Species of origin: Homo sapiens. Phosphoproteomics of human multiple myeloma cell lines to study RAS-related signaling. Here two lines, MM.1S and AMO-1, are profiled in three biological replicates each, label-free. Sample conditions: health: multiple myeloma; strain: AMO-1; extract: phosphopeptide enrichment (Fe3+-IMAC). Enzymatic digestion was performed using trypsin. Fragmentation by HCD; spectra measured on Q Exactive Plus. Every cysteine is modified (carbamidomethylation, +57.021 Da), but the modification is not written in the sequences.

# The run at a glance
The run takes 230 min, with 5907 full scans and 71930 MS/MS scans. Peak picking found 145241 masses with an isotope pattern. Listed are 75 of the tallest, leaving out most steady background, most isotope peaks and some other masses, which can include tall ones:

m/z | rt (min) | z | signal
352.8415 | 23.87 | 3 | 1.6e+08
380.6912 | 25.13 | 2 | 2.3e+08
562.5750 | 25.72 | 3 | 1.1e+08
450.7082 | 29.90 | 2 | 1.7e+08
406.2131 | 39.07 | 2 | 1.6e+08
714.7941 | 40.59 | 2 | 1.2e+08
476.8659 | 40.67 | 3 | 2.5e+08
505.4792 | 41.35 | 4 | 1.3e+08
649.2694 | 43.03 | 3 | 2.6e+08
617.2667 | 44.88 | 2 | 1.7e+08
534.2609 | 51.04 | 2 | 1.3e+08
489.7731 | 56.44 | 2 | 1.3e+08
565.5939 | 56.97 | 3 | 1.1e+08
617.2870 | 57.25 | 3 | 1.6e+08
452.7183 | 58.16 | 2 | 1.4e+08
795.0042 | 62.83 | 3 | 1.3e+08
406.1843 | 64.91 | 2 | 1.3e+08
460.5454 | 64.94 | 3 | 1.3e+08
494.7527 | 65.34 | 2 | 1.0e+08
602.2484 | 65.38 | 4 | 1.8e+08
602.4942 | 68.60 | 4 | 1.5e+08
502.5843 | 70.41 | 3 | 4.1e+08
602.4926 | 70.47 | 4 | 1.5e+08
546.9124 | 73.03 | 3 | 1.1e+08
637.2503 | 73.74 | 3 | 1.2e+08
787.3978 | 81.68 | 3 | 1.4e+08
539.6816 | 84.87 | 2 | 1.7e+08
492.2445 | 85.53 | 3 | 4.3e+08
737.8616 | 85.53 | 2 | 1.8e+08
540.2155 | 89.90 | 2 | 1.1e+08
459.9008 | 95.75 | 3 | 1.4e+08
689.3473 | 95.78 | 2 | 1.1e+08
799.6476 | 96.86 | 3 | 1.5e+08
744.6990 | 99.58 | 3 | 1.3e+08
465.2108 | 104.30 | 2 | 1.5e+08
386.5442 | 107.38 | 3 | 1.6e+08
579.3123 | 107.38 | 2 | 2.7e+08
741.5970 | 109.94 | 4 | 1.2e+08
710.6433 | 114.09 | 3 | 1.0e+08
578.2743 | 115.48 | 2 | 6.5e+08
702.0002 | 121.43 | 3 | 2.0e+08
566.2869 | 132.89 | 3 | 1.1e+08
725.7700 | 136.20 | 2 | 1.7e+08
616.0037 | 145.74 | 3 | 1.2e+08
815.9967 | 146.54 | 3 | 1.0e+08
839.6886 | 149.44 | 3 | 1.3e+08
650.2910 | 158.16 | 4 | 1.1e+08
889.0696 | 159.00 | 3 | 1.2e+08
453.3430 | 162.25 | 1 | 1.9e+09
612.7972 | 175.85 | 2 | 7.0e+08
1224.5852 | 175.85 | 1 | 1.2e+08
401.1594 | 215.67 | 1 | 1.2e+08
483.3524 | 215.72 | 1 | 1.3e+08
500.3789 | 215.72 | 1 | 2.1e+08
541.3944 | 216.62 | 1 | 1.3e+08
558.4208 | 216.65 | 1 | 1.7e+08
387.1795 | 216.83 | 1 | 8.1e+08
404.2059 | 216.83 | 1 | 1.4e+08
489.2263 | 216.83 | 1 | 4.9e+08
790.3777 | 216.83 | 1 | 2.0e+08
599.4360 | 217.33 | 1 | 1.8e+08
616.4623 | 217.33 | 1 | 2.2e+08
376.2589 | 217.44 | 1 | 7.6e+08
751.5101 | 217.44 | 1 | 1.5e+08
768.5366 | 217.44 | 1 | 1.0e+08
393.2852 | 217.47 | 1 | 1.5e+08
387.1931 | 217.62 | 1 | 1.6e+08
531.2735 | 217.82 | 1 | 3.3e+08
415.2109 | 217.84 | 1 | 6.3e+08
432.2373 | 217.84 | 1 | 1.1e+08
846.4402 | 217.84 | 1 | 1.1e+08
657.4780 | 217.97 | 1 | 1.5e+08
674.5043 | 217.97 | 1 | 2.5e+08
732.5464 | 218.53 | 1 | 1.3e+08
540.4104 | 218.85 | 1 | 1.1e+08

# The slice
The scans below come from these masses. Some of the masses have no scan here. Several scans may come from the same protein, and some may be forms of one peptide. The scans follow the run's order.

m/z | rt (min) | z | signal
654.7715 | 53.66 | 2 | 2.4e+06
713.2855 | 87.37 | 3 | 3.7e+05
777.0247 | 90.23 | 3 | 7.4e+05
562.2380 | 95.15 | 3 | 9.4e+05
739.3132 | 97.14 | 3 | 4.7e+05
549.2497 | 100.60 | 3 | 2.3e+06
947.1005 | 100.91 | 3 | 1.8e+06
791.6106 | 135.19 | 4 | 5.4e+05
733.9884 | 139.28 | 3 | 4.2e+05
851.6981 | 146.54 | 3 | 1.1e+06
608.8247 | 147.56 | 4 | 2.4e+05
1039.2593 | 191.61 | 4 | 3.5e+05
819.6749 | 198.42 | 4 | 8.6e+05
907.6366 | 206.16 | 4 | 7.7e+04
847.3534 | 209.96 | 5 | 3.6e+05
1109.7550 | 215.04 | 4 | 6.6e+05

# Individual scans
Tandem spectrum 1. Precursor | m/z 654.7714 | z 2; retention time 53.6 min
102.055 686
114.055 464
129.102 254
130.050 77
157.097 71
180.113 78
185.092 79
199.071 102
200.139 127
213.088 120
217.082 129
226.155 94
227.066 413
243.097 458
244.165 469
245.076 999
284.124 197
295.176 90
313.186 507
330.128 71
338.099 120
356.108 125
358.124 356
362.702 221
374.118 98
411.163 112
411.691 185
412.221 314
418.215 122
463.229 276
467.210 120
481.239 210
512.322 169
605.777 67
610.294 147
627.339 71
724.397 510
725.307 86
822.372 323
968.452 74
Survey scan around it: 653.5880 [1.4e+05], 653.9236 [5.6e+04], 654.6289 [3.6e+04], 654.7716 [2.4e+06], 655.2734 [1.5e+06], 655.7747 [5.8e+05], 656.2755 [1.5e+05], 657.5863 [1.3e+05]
Top hit: [Acetyl]-AEDEPDAKS[Phospho]PK
Assignment confidence: confident, 99%
Peak identities:
immonium E: 102.055
b1: 114.055
y1-H2O: 129.102
int(PD-CO): 185.092
int(AK): 200.139
int(PD): 213.088
int(ED-CO): 217.082
y2-H2O: 226.155
int(ED-H2O): 227.066
b2: 243.097
y2: 244.165
int(ED): 245.076
int(PDA): 284.124
y3-H3PO4: 313.186
a3: 330.128
int(EDE-H2O): 356.108
b3: 358.124
y7-H3PO4^2: 362.702
int(EDE): 374.118
y3: 411.163
y7^2: 411.691
int(PDAK): 412.221
y8-H2O^2: 467.210
y5-H3PO4: 512.322
p-H3PO4^2: 605.777
y5: 610.294
y6-H3PO4: 627.339
y7-H3PO4: 724.397
y7: 822.372

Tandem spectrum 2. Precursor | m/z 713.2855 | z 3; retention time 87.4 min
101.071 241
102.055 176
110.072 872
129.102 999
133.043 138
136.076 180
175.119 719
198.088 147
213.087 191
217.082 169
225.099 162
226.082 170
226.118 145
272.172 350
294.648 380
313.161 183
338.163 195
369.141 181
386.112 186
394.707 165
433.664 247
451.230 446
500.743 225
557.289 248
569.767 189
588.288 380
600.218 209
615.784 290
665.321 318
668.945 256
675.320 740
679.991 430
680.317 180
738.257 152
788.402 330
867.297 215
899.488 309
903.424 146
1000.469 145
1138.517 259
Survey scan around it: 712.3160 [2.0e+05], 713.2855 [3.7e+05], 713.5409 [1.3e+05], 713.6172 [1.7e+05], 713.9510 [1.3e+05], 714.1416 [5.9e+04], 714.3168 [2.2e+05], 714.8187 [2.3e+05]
Top hit: QNCS[Phospho]QHESSPDISHFER
Assignment confidence: tentative, 55%
Not ruled out: QNCSQHESS[Phospho]PDISHFER (doubtful, 30%); QNCSQHES[Phospho]SPDISHFER (doubtful, 15%)
These differ only in where the modification sits.
Peak identities for the leading candidate:
a1: 101.071
immonium E: 102.055
immonium H: 110.072
immonium C(cam): 133.043
y1: 175.119
int(PD): 213.087
int(ES): 217.082
b2-H2O: 225.099
b2-NH3: 226.082
y3^2: 226.118
y4^2: 294.648
y5^2: 338.163
b6-H3PO4^2: 369.141
b3-NH3: 386.112
y6^2: 394.707
b7-H3PO4^2: 433.664
y3: 451.230
y8^2: 500.743
y4: 588.288
b5-H3PO4: 600.218
y5: 675.320
y6: 788.402
y7: 903.424

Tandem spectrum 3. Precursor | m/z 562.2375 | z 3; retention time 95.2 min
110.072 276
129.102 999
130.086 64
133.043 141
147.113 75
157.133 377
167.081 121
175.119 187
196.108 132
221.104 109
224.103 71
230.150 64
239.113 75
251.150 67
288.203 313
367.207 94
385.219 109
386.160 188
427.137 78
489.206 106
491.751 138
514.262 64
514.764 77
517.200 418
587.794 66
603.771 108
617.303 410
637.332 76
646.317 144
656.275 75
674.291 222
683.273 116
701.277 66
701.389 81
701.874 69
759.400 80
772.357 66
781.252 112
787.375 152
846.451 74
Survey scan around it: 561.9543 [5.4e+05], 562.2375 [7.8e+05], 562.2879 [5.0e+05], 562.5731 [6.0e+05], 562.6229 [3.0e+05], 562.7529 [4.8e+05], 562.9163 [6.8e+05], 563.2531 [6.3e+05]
Top hit: RCS[Phospho]MPSVICEHTK
Assignment confidence: confident, 98%
Peak identities:
immonium H: 110.072
y1-H2O: 129.102
y1-NH3: 130.086
immonium C(cam): 133.043
y1: 147.113
y2-H2O: 230.150
y3-H2O: 367.207
y3: 385.219
b3-H3PO4: 386.160
int(CEH): 427.137
y4: 514.262
b4-H3PO4: 517.200
y5-H2O: 656.275
y5: 674.291
b6-H2O: 781.252
y6: 787.375

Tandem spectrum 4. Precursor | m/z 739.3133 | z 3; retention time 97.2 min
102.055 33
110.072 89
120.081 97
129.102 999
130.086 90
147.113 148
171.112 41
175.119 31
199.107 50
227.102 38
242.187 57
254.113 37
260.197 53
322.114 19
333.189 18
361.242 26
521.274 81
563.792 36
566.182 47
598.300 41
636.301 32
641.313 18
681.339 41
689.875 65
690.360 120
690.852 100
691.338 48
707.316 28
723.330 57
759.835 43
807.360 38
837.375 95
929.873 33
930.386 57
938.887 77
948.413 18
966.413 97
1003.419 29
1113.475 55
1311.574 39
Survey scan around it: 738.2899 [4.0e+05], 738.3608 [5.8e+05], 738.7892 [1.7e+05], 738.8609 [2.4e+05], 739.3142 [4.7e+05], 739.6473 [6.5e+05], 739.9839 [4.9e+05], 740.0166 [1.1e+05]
Top hit: IKDEDHS[Phospho]PTFENSDCTLK
Assignment confidence: confident, 98%
Peak identities:
immonium E: 102.055
immonium H: 110.072
immonium F: 120.081
y1-H2O: 129.102
y1-NH3: 130.086
y1: 147.113
b2: 242.187
y2: 260.197
y3: 361.242
y4: 521.274
y5: 636.301
y6: 723.330
b7-H3PO4: 807.360
y7: 837.375
b16-H3PO4^2: 929.873
y16-H3PO4^2: 938.887
y8-H2O: 948.413
y8: 966.413
y9: 1113.475
y11: 1311.574

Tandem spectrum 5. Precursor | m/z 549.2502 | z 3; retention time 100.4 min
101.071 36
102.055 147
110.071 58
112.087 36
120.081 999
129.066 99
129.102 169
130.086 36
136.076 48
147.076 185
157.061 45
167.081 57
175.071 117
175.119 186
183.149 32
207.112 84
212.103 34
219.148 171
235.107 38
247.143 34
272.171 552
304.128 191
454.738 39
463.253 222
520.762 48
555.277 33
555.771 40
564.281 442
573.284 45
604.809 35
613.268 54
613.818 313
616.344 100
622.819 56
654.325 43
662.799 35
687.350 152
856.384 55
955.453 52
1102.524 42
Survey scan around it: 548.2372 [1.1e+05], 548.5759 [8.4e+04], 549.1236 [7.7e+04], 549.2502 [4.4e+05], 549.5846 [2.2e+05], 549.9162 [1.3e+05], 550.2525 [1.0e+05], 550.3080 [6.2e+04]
Top hit: SSFVSDNSLNRS[Phospho]PR
Assignment confidence: fairly confident, 95%
Not ruled out: SSFVSDNS[Phospho]LNRSPR (doubtful, 5%)
These differ only in where the modification sits.
Peak identities for the leading candidate:
immonium R-NH3: 112.087
immonium F: 120.081
a2: 147.076
b2-H2O: 157.061
b2: 175.071
y1: 175.119
int(SF-CO): 207.112
int(FV-CO): 219.148
int(SF): 235.107
int(FV): 247.143
y2: 272.171
b3-H2O: 304.128
y8-H3PO4^2: 463.253
y9-H3PO4^2: 520.762
y10-H3PO4^2: 564.281
y10^2: 613.268
y11-H3PO4^2: 613.818
y11^2: 662.799
y12-H3PO4^2: 687.350

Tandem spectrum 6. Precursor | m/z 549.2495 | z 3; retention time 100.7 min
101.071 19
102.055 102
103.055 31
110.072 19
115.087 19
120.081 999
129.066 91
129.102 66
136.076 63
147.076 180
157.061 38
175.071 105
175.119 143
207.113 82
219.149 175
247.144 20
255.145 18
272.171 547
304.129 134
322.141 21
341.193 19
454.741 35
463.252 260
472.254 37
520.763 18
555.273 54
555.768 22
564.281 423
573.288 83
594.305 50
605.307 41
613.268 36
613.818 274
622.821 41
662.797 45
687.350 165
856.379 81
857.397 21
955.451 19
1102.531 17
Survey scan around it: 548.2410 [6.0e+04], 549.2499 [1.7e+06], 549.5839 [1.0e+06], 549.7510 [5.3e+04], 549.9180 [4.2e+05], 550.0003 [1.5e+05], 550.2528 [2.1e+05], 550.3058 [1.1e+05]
Same precursor as scan 5 and at about the same time. Shared peaks include scan 5's b2, y1, y2, y10^2 and y11^2.
Top hit: SSFVSDNSLNRS[Phospho]PR
Assignment confidence: fairly confident, 95%
Peak identities:
immonium F: 120.081
a2: 147.076
b2-H2O: 157.061
b2: 175.071
y1: 175.119
int(FV-CO): 219.149
int(FV): 247.144
y2-NH3: 255.145
y2: 272.171
b3-H2O: 304.129
b3: 322.141
y3-H3PO4: 341.193
y8-H3PO4^2: 463.252
y9-H3PO4^2: 520.763
y10-H3PO4^2: 564.281
y10^2: 613.268
y11-H3PO4^2: 613.818
y11^2: 662.797
y12-H3PO4^2: 687.350

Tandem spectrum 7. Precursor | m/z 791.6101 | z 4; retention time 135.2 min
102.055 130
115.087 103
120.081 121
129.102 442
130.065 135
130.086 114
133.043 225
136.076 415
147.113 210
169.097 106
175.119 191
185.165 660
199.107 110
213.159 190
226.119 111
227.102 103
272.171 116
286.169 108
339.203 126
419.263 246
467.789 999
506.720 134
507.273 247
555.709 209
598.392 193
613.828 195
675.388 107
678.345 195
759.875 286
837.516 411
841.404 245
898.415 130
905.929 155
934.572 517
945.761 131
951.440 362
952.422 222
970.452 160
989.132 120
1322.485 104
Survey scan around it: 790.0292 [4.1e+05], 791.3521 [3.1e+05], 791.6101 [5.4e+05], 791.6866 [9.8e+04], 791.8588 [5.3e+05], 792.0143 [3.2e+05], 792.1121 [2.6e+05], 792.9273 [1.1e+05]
Top hit: VLCTRPS[Phospho]GNSAEEYYENVPCKAERPR as its M+1 isotope
Assignment confidence: doubtful, 35%
Not ruled out: VLCTRPSGNS[Phospho]AEEYYENVPCKAERPR as its M+1 isotope (doubtful, 25%); VLCT[Phospho]RPSGNSAEEYYENVPCKAERPR as its M+1 isotope (doubtful, 25%)
These differ only in where the modification sits.
Peak identities for the leading candidate:
immonium E: 102.055
immonium C(cam): 133.043
immonium Y: 136.076
y1: 175.119
a2: 185.165
b2: 213.159
y2: 272.171
y8^2: 507.273
y10^2: 613.828
y11^2: 678.345
y12^2: 759.875
y13^2: 841.404
y14^2: 905.929
y15^2: 970.452

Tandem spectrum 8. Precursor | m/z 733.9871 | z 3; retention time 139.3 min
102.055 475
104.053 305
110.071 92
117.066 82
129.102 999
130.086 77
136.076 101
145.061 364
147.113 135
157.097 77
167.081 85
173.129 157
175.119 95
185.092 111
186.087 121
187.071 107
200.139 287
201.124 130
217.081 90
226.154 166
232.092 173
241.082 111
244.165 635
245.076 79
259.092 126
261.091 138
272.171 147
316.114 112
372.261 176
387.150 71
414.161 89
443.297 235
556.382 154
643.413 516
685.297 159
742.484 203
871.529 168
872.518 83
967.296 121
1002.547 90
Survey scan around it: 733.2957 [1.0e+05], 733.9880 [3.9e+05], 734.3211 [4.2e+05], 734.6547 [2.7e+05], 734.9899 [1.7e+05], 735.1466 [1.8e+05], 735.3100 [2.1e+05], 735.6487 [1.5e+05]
Top hit: SGSPSDNS[Phospho]GAEEMEVSLAKPK
Assignment confidence: tentative, 40%
Not ruled out: SGSPS[Phospho]DNSGAEEMEVSLAKPK (tentative, 40%); SGS[Phospho]PSDNSGAEEMEVSLAKPK (doubtful, 15%)
These differ only in where the modification sits.
Peak identities for the leading candidate:
immonium E: 102.055
immonium M: 104.053
a2: 117.066
y1-H2O: 129.102
y1-NH3: 130.086
b2: 145.061
y1: 147.113
int(SP-CO): 157.097
int(SP-H2O): 167.081
int(SL-CO): 173.129
int(SP): 185.092
int(AK): 200.139
int(SL): 201.124
y2-H2O: 226.154
b3: 232.092
int(EE-H2O): 241.082
y2: 244.165
int(EE): 259.092
int(EM): 261.091
y3: 372.261
int(SPSD): 387.150
int(PSDN): 414.161
y4: 443.297
y5: 556.382
y6: 643.413
y7: 742.484
y8: 871.529

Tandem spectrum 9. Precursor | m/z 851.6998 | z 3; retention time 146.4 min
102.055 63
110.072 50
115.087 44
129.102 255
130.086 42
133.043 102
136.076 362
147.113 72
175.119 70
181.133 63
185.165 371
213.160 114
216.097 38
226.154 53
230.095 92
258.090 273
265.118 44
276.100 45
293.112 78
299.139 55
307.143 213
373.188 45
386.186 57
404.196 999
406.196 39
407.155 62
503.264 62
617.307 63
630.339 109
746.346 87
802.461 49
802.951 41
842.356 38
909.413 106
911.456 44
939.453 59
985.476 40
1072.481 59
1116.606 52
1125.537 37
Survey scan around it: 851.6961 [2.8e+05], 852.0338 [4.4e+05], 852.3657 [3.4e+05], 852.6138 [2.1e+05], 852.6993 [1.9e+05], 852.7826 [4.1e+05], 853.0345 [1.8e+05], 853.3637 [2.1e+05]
Top hit: VLCTRPSGNS[Phospho]AEEYYENVPCK
Assignment confidence: leaning, 80%
Not ruled out: VLCTRPS[Phospho]GNSAEEYYENVPCK (doubtful, 15%)
These differ only in where the modification sits.
Peak identities for the leading candidate:
immonium E: 102.055
y1-H2O: 129.102
y1-NH3: 130.086
immonium C(cam): 133.043
immonium Y: 136.076
y1: 147.113
a2: 185.165
b2: 213.160
int(PC-CO): 230.095
int(PC): 258.090
int(EY-CO): 265.118
int(EY): 293.112
y2: 307.143
b3: 373.188
y3-H2O: 386.186
y3: 404.196
int(YEN): 407.155
y4: 503.264
y5: 617.307
b5: 630.339
y6: 746.346
y7: 909.413
y8: 1072.481
b11-H3PO4: 1125.537

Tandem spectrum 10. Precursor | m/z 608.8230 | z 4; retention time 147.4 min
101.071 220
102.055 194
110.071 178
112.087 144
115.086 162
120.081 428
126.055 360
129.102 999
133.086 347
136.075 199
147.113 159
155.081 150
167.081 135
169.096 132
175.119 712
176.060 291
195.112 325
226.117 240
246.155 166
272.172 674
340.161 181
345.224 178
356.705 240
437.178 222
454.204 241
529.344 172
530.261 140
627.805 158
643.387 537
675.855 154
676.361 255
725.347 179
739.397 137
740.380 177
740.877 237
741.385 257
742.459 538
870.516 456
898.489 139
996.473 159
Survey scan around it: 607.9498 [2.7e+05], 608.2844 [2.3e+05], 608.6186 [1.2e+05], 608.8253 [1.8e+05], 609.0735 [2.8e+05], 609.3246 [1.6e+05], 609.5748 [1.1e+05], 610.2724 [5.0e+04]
Top hit: KKS[Phospho]VVESSAPGANNLQVNALVAR
Assignment confidence: doubtful, 35%
Not ruled out: KKSVVES[Phospho]SAPGANNLQVNALVAR (doubtful, 35%); KKSVVESS[Phospho]APGANNLQVNALVAR (doubtful, 15%)
These differ only in where the modification sits.
Peak identities for the leading candidate:
immonium Q: 101.071
immonium E: 102.055
immonium R-NH3: 112.087
b2^2: 129.102
int(PG): 155.081
int(AP): 169.096
y1: 175.119
int(APG): 226.117
y2: 246.155
int(PGAN): 340.161
y3: 345.224
int(PGANN): 454.204
y5: 529.344
y6: 643.387
b14^2: 725.347
y7: 742.459
y8: 870.516
b9-H3PO4: 898.489
b9: 996.473

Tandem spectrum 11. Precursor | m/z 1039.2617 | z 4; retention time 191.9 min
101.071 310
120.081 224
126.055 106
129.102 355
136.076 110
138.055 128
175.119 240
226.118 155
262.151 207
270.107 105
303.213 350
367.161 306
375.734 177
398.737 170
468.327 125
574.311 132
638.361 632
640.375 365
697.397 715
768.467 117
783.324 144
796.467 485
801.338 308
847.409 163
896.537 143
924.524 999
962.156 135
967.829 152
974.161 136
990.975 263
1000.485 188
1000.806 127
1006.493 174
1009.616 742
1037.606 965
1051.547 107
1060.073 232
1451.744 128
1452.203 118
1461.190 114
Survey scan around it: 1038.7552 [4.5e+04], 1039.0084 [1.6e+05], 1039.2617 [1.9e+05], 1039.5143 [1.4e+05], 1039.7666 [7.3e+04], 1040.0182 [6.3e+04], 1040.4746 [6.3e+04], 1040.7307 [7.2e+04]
Top hit: not identified

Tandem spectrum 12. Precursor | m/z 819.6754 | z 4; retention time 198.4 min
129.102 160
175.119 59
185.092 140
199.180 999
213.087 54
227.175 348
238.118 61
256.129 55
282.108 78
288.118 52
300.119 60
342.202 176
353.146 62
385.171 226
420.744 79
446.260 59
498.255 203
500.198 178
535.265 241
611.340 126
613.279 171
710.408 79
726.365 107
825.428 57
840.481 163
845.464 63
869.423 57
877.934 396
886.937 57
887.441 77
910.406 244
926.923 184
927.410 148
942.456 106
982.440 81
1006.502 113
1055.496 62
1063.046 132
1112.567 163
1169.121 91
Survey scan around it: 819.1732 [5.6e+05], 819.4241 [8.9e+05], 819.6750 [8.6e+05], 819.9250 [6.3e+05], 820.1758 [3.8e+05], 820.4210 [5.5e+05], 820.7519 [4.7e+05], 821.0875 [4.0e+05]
Top hit: LLDPSAEIIVLKEPPTIRPNS[Phospho]PYDLCSR as its M+2 isotope
Assignment confidence: fairly confident, 85%
Not ruled out: LLDPSAEIIVLKEPPT[Phospho]IRPNSPYDLCSR as its M+2 isotope (doubtful, 5%)
These differ only in where the modification sits.
Peak identities for the leading candidate:
y1: 175.119
int(PS): 185.092
a2: 199.180
int(DP): 213.087
b2: 227.175
int(PSA-H2O): 238.118
int(PSA): 256.129
int(DPS-H2O): 282.108
int(SAE): 288.118
int(DPS): 300.119
b3: 342.202
int(PSAE): 385.171
int(PSAEI): 498.255
y4: 535.265
int(PSAEII): 611.340
b7: 726.365
y15-H3PO4^2: 877.934
y7: 910.406
y15^2: 926.923
y16-H3PO4^2: 942.456
y16-H2O^2: 982.440
y17-H3PO4^2: 1006.502
y17^2: 1055.496
y18-H3PO4^2: 1063.046
y20-H3PO4^2: 1169.121

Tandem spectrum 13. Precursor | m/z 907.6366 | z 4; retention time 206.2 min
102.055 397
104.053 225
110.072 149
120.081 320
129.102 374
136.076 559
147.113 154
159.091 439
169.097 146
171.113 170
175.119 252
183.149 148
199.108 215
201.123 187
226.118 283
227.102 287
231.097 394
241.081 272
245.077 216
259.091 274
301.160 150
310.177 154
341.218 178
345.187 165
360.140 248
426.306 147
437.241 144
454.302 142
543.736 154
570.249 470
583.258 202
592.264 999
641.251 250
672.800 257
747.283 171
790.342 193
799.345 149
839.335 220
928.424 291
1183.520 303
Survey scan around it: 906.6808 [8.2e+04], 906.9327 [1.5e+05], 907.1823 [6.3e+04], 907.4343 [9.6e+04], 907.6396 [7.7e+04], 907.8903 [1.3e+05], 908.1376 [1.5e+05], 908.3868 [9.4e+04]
Top hit: LGLGIDEDDPTADDTSAAVTEEMPPLEGDDDTS[Phospho]R
Assignment confidence: tentative, 55%
Not ruled out: LGLGIDEDDPTADDTSAAVTEEMPPLEGDDDT[Phospho]SR (doubtful, 35%)
These differ only in where the modification sits.
Peak identities for the leading candidate:
immonium E: 102.055
immonium M: 104.053
b2: 171.113
y1: 175.119
b4: 341.218
y3-H3PO4: 345.187
int(TEE): 360.140
a5: 426.306
int(PPLE): 437.241
b5: 454.302
y10-H3PO4^2: 543.736
y11-H3PO4^2: 592.264
y11^2: 641.251
y7-H3PO4: 747.283
b9: 928.424
y11-H3PO4: 1183.520

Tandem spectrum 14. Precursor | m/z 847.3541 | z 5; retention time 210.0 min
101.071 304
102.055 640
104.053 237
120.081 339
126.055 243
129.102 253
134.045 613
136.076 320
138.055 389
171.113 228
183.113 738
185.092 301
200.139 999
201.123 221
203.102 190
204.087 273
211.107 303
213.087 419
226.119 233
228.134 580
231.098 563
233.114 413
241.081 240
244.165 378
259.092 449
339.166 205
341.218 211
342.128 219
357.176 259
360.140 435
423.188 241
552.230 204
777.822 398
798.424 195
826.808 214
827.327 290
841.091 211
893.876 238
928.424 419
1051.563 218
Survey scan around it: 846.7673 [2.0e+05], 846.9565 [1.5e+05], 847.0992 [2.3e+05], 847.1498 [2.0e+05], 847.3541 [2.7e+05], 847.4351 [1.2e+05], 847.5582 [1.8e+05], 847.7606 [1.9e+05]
Top hit: LGLGIDEDDPTADDTSAAVTEEMPPLEGDDDTS[Phospho]RMEEVD as its M+2 isotope
Assignment confidence: tentative, 40%
Not ruled out: LGLGIDEDDPTADDTSAAVTEEMPPLEGDDDT[Phospho]SRMEEVD as its M+2 isotope (doubtful, 15%); something else (tentative, 45%)
These differ only in where the modification sits.
Peak identities for the leading candidate:
immonium E: 102.055
immonium M: 104.053
y1: 134.045
b2: 171.113
y2: 233.114
b4: 341.218
y16-H3PO4^2: 893.876
b9: 928.424

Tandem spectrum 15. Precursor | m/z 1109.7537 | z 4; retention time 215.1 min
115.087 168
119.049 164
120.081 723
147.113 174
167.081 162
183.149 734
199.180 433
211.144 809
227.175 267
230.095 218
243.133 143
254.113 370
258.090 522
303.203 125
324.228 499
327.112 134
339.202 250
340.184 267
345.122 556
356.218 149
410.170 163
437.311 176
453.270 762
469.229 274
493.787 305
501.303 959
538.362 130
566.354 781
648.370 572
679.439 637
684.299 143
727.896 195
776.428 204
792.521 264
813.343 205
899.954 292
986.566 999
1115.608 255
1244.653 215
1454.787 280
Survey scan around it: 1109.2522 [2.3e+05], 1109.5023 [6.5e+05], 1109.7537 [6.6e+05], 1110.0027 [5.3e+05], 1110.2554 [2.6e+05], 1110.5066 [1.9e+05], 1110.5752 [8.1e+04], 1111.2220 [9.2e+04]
Top hit: IIPLLELPS[Phospho]VS[Phospho]EDDSEEEFFDAPCSPLEEPLQFPTGVK as its M+2 isotope
Assignment confidence: doubtful, 30%
Not ruled out: IIPLLELPS[Phospho]VSEDDS[Phospho]EEEFFDAPCSPLEEPLQFPTGVK as its M+2 isotope (doubtful, 25%); IIPLLELPSVS[Phospho]EDDS[Phospho]EEEFFDAPCSPLEEPLQFPTGVK as its M+2 isotope (doubtful, 20%); IIPLLELPS[Phospho]VSEDDSEEEFFDAPCS[Phospho]PLEEPLQFPTGVK as its M+2 isotope (doubtful, 5%); something else (doubtful, 20%)
These differ only in where the modification sits.
Peak identities for the leading candidate:
immonium F: 120.081
y1: 147.113
int(IP-CO): 183.149
a2: 199.180
int(IP): 211.144
b2: 227.175
int(PC-CO): 230.095
int(LE): 243.133
int(PC): 258.090
y3: 303.203
b3: 324.228
int(PCS-H2O): 327.112
int(PLQ): 339.202
int(ELP): 340.184
int(PCS): 345.122
int(LLE): 356.218
int(FFD): 410.170
b4: 437.311
int(PLLE): 453.270
int(PLEE): 469.229
y9^2: 493.787
y5: 501.303
int(PLLEL): 566.354
y6: 648.370
b6: 679.439
int(PCSPLE): 684.299
y13^2: 727.896
y7: 776.428
b7: 792.521
y16^2: 899.954
y9: 986.566
y10: 1115.608
y11: 1244.653
y13: 1454.787

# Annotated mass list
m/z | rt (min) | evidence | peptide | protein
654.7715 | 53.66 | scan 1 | [Acetyl]-AEDEPDAKS[Phospho]PK | RFX5
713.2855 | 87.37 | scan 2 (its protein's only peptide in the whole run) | QNCS[Phospho]QHESSPDISHFER (site uncertain) | IL6ST (rests on one peptide)
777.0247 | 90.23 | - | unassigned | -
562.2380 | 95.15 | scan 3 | RCS[Phospho]MPSVICEHTK | ANKRD12
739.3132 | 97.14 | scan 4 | IKDEDHS[Phospho]PTFENSDCTLK | ANKRD12
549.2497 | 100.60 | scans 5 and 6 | SSFVSDNSLNRS[Phospho]PR | ANKRD12
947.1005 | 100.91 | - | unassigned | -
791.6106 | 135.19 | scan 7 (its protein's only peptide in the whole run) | VLCTRPS[Phospho]GNSAEEYYENVPCKAERPR as its M+1 isotope (site uncertain) | GCSAM (rests on one peptide)
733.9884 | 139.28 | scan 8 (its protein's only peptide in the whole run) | SGSPSDNS[Phospho]GAEEMEVSLAKPK (site uncertain) | AKT1 (rests on one peptide)
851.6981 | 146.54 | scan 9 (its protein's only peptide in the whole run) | VLCTRPSGNS[Phospho]AEEYYENVPCK (site uncertain) | GCSAM (rests on one peptide)
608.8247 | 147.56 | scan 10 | KKS[Phospho]VVESSAPGANNLQVNALVAR (site uncertain) | RFX5
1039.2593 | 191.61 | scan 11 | unassigned | -
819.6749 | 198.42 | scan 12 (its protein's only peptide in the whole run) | LLDPSAEIIVLKEPPTIRPNS[Phospho]PYDLCSR as its M+2 isotope (site uncertain) | USP28 (rests on one peptide)
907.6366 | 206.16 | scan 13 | LGLGIDEDDPTADDTSAAVTEEMPPLEGDDDTS[Phospho]R (site uncertain) | HSP90AA1
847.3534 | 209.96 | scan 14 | LGLGIDEDDPTADDTSAAVTEEMPPLEGDDDTS[Phospho]RMEEVD as its M+2 isotope (only a guess) | HSP90AA1, if the peptide is right
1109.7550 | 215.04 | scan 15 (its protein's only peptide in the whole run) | IIPLLELPS[Phospho]VS[Phospho]EDDSEEEFFDAPCSPLEEPLQFPTGVK as its M+2 isotope (only a guess) | VPS13A, if the peptide is right (rests on one peptide)

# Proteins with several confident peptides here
- Scans 1 and 10: 2 peptides of DNA-binding protein RFX5 (RFX5, P48382). These scans cover residues 2-12 and 306-328 of its 616 residues.
- Scans 3, 4, 5 and 6: 3 peptides of Ankyrin repeat domain-containing protein 12 (ANKRD12, Q6UB98). These scans cover residues 624-641, 1178-1191 and 1309-1321 of its 2062 residues.
- Scans 7 and 9: 2 peptides of Germinal center-associated signaling and motility protein (GCSAM, Q8N6F7). These scans cover residues 93-118 of its 178 residues.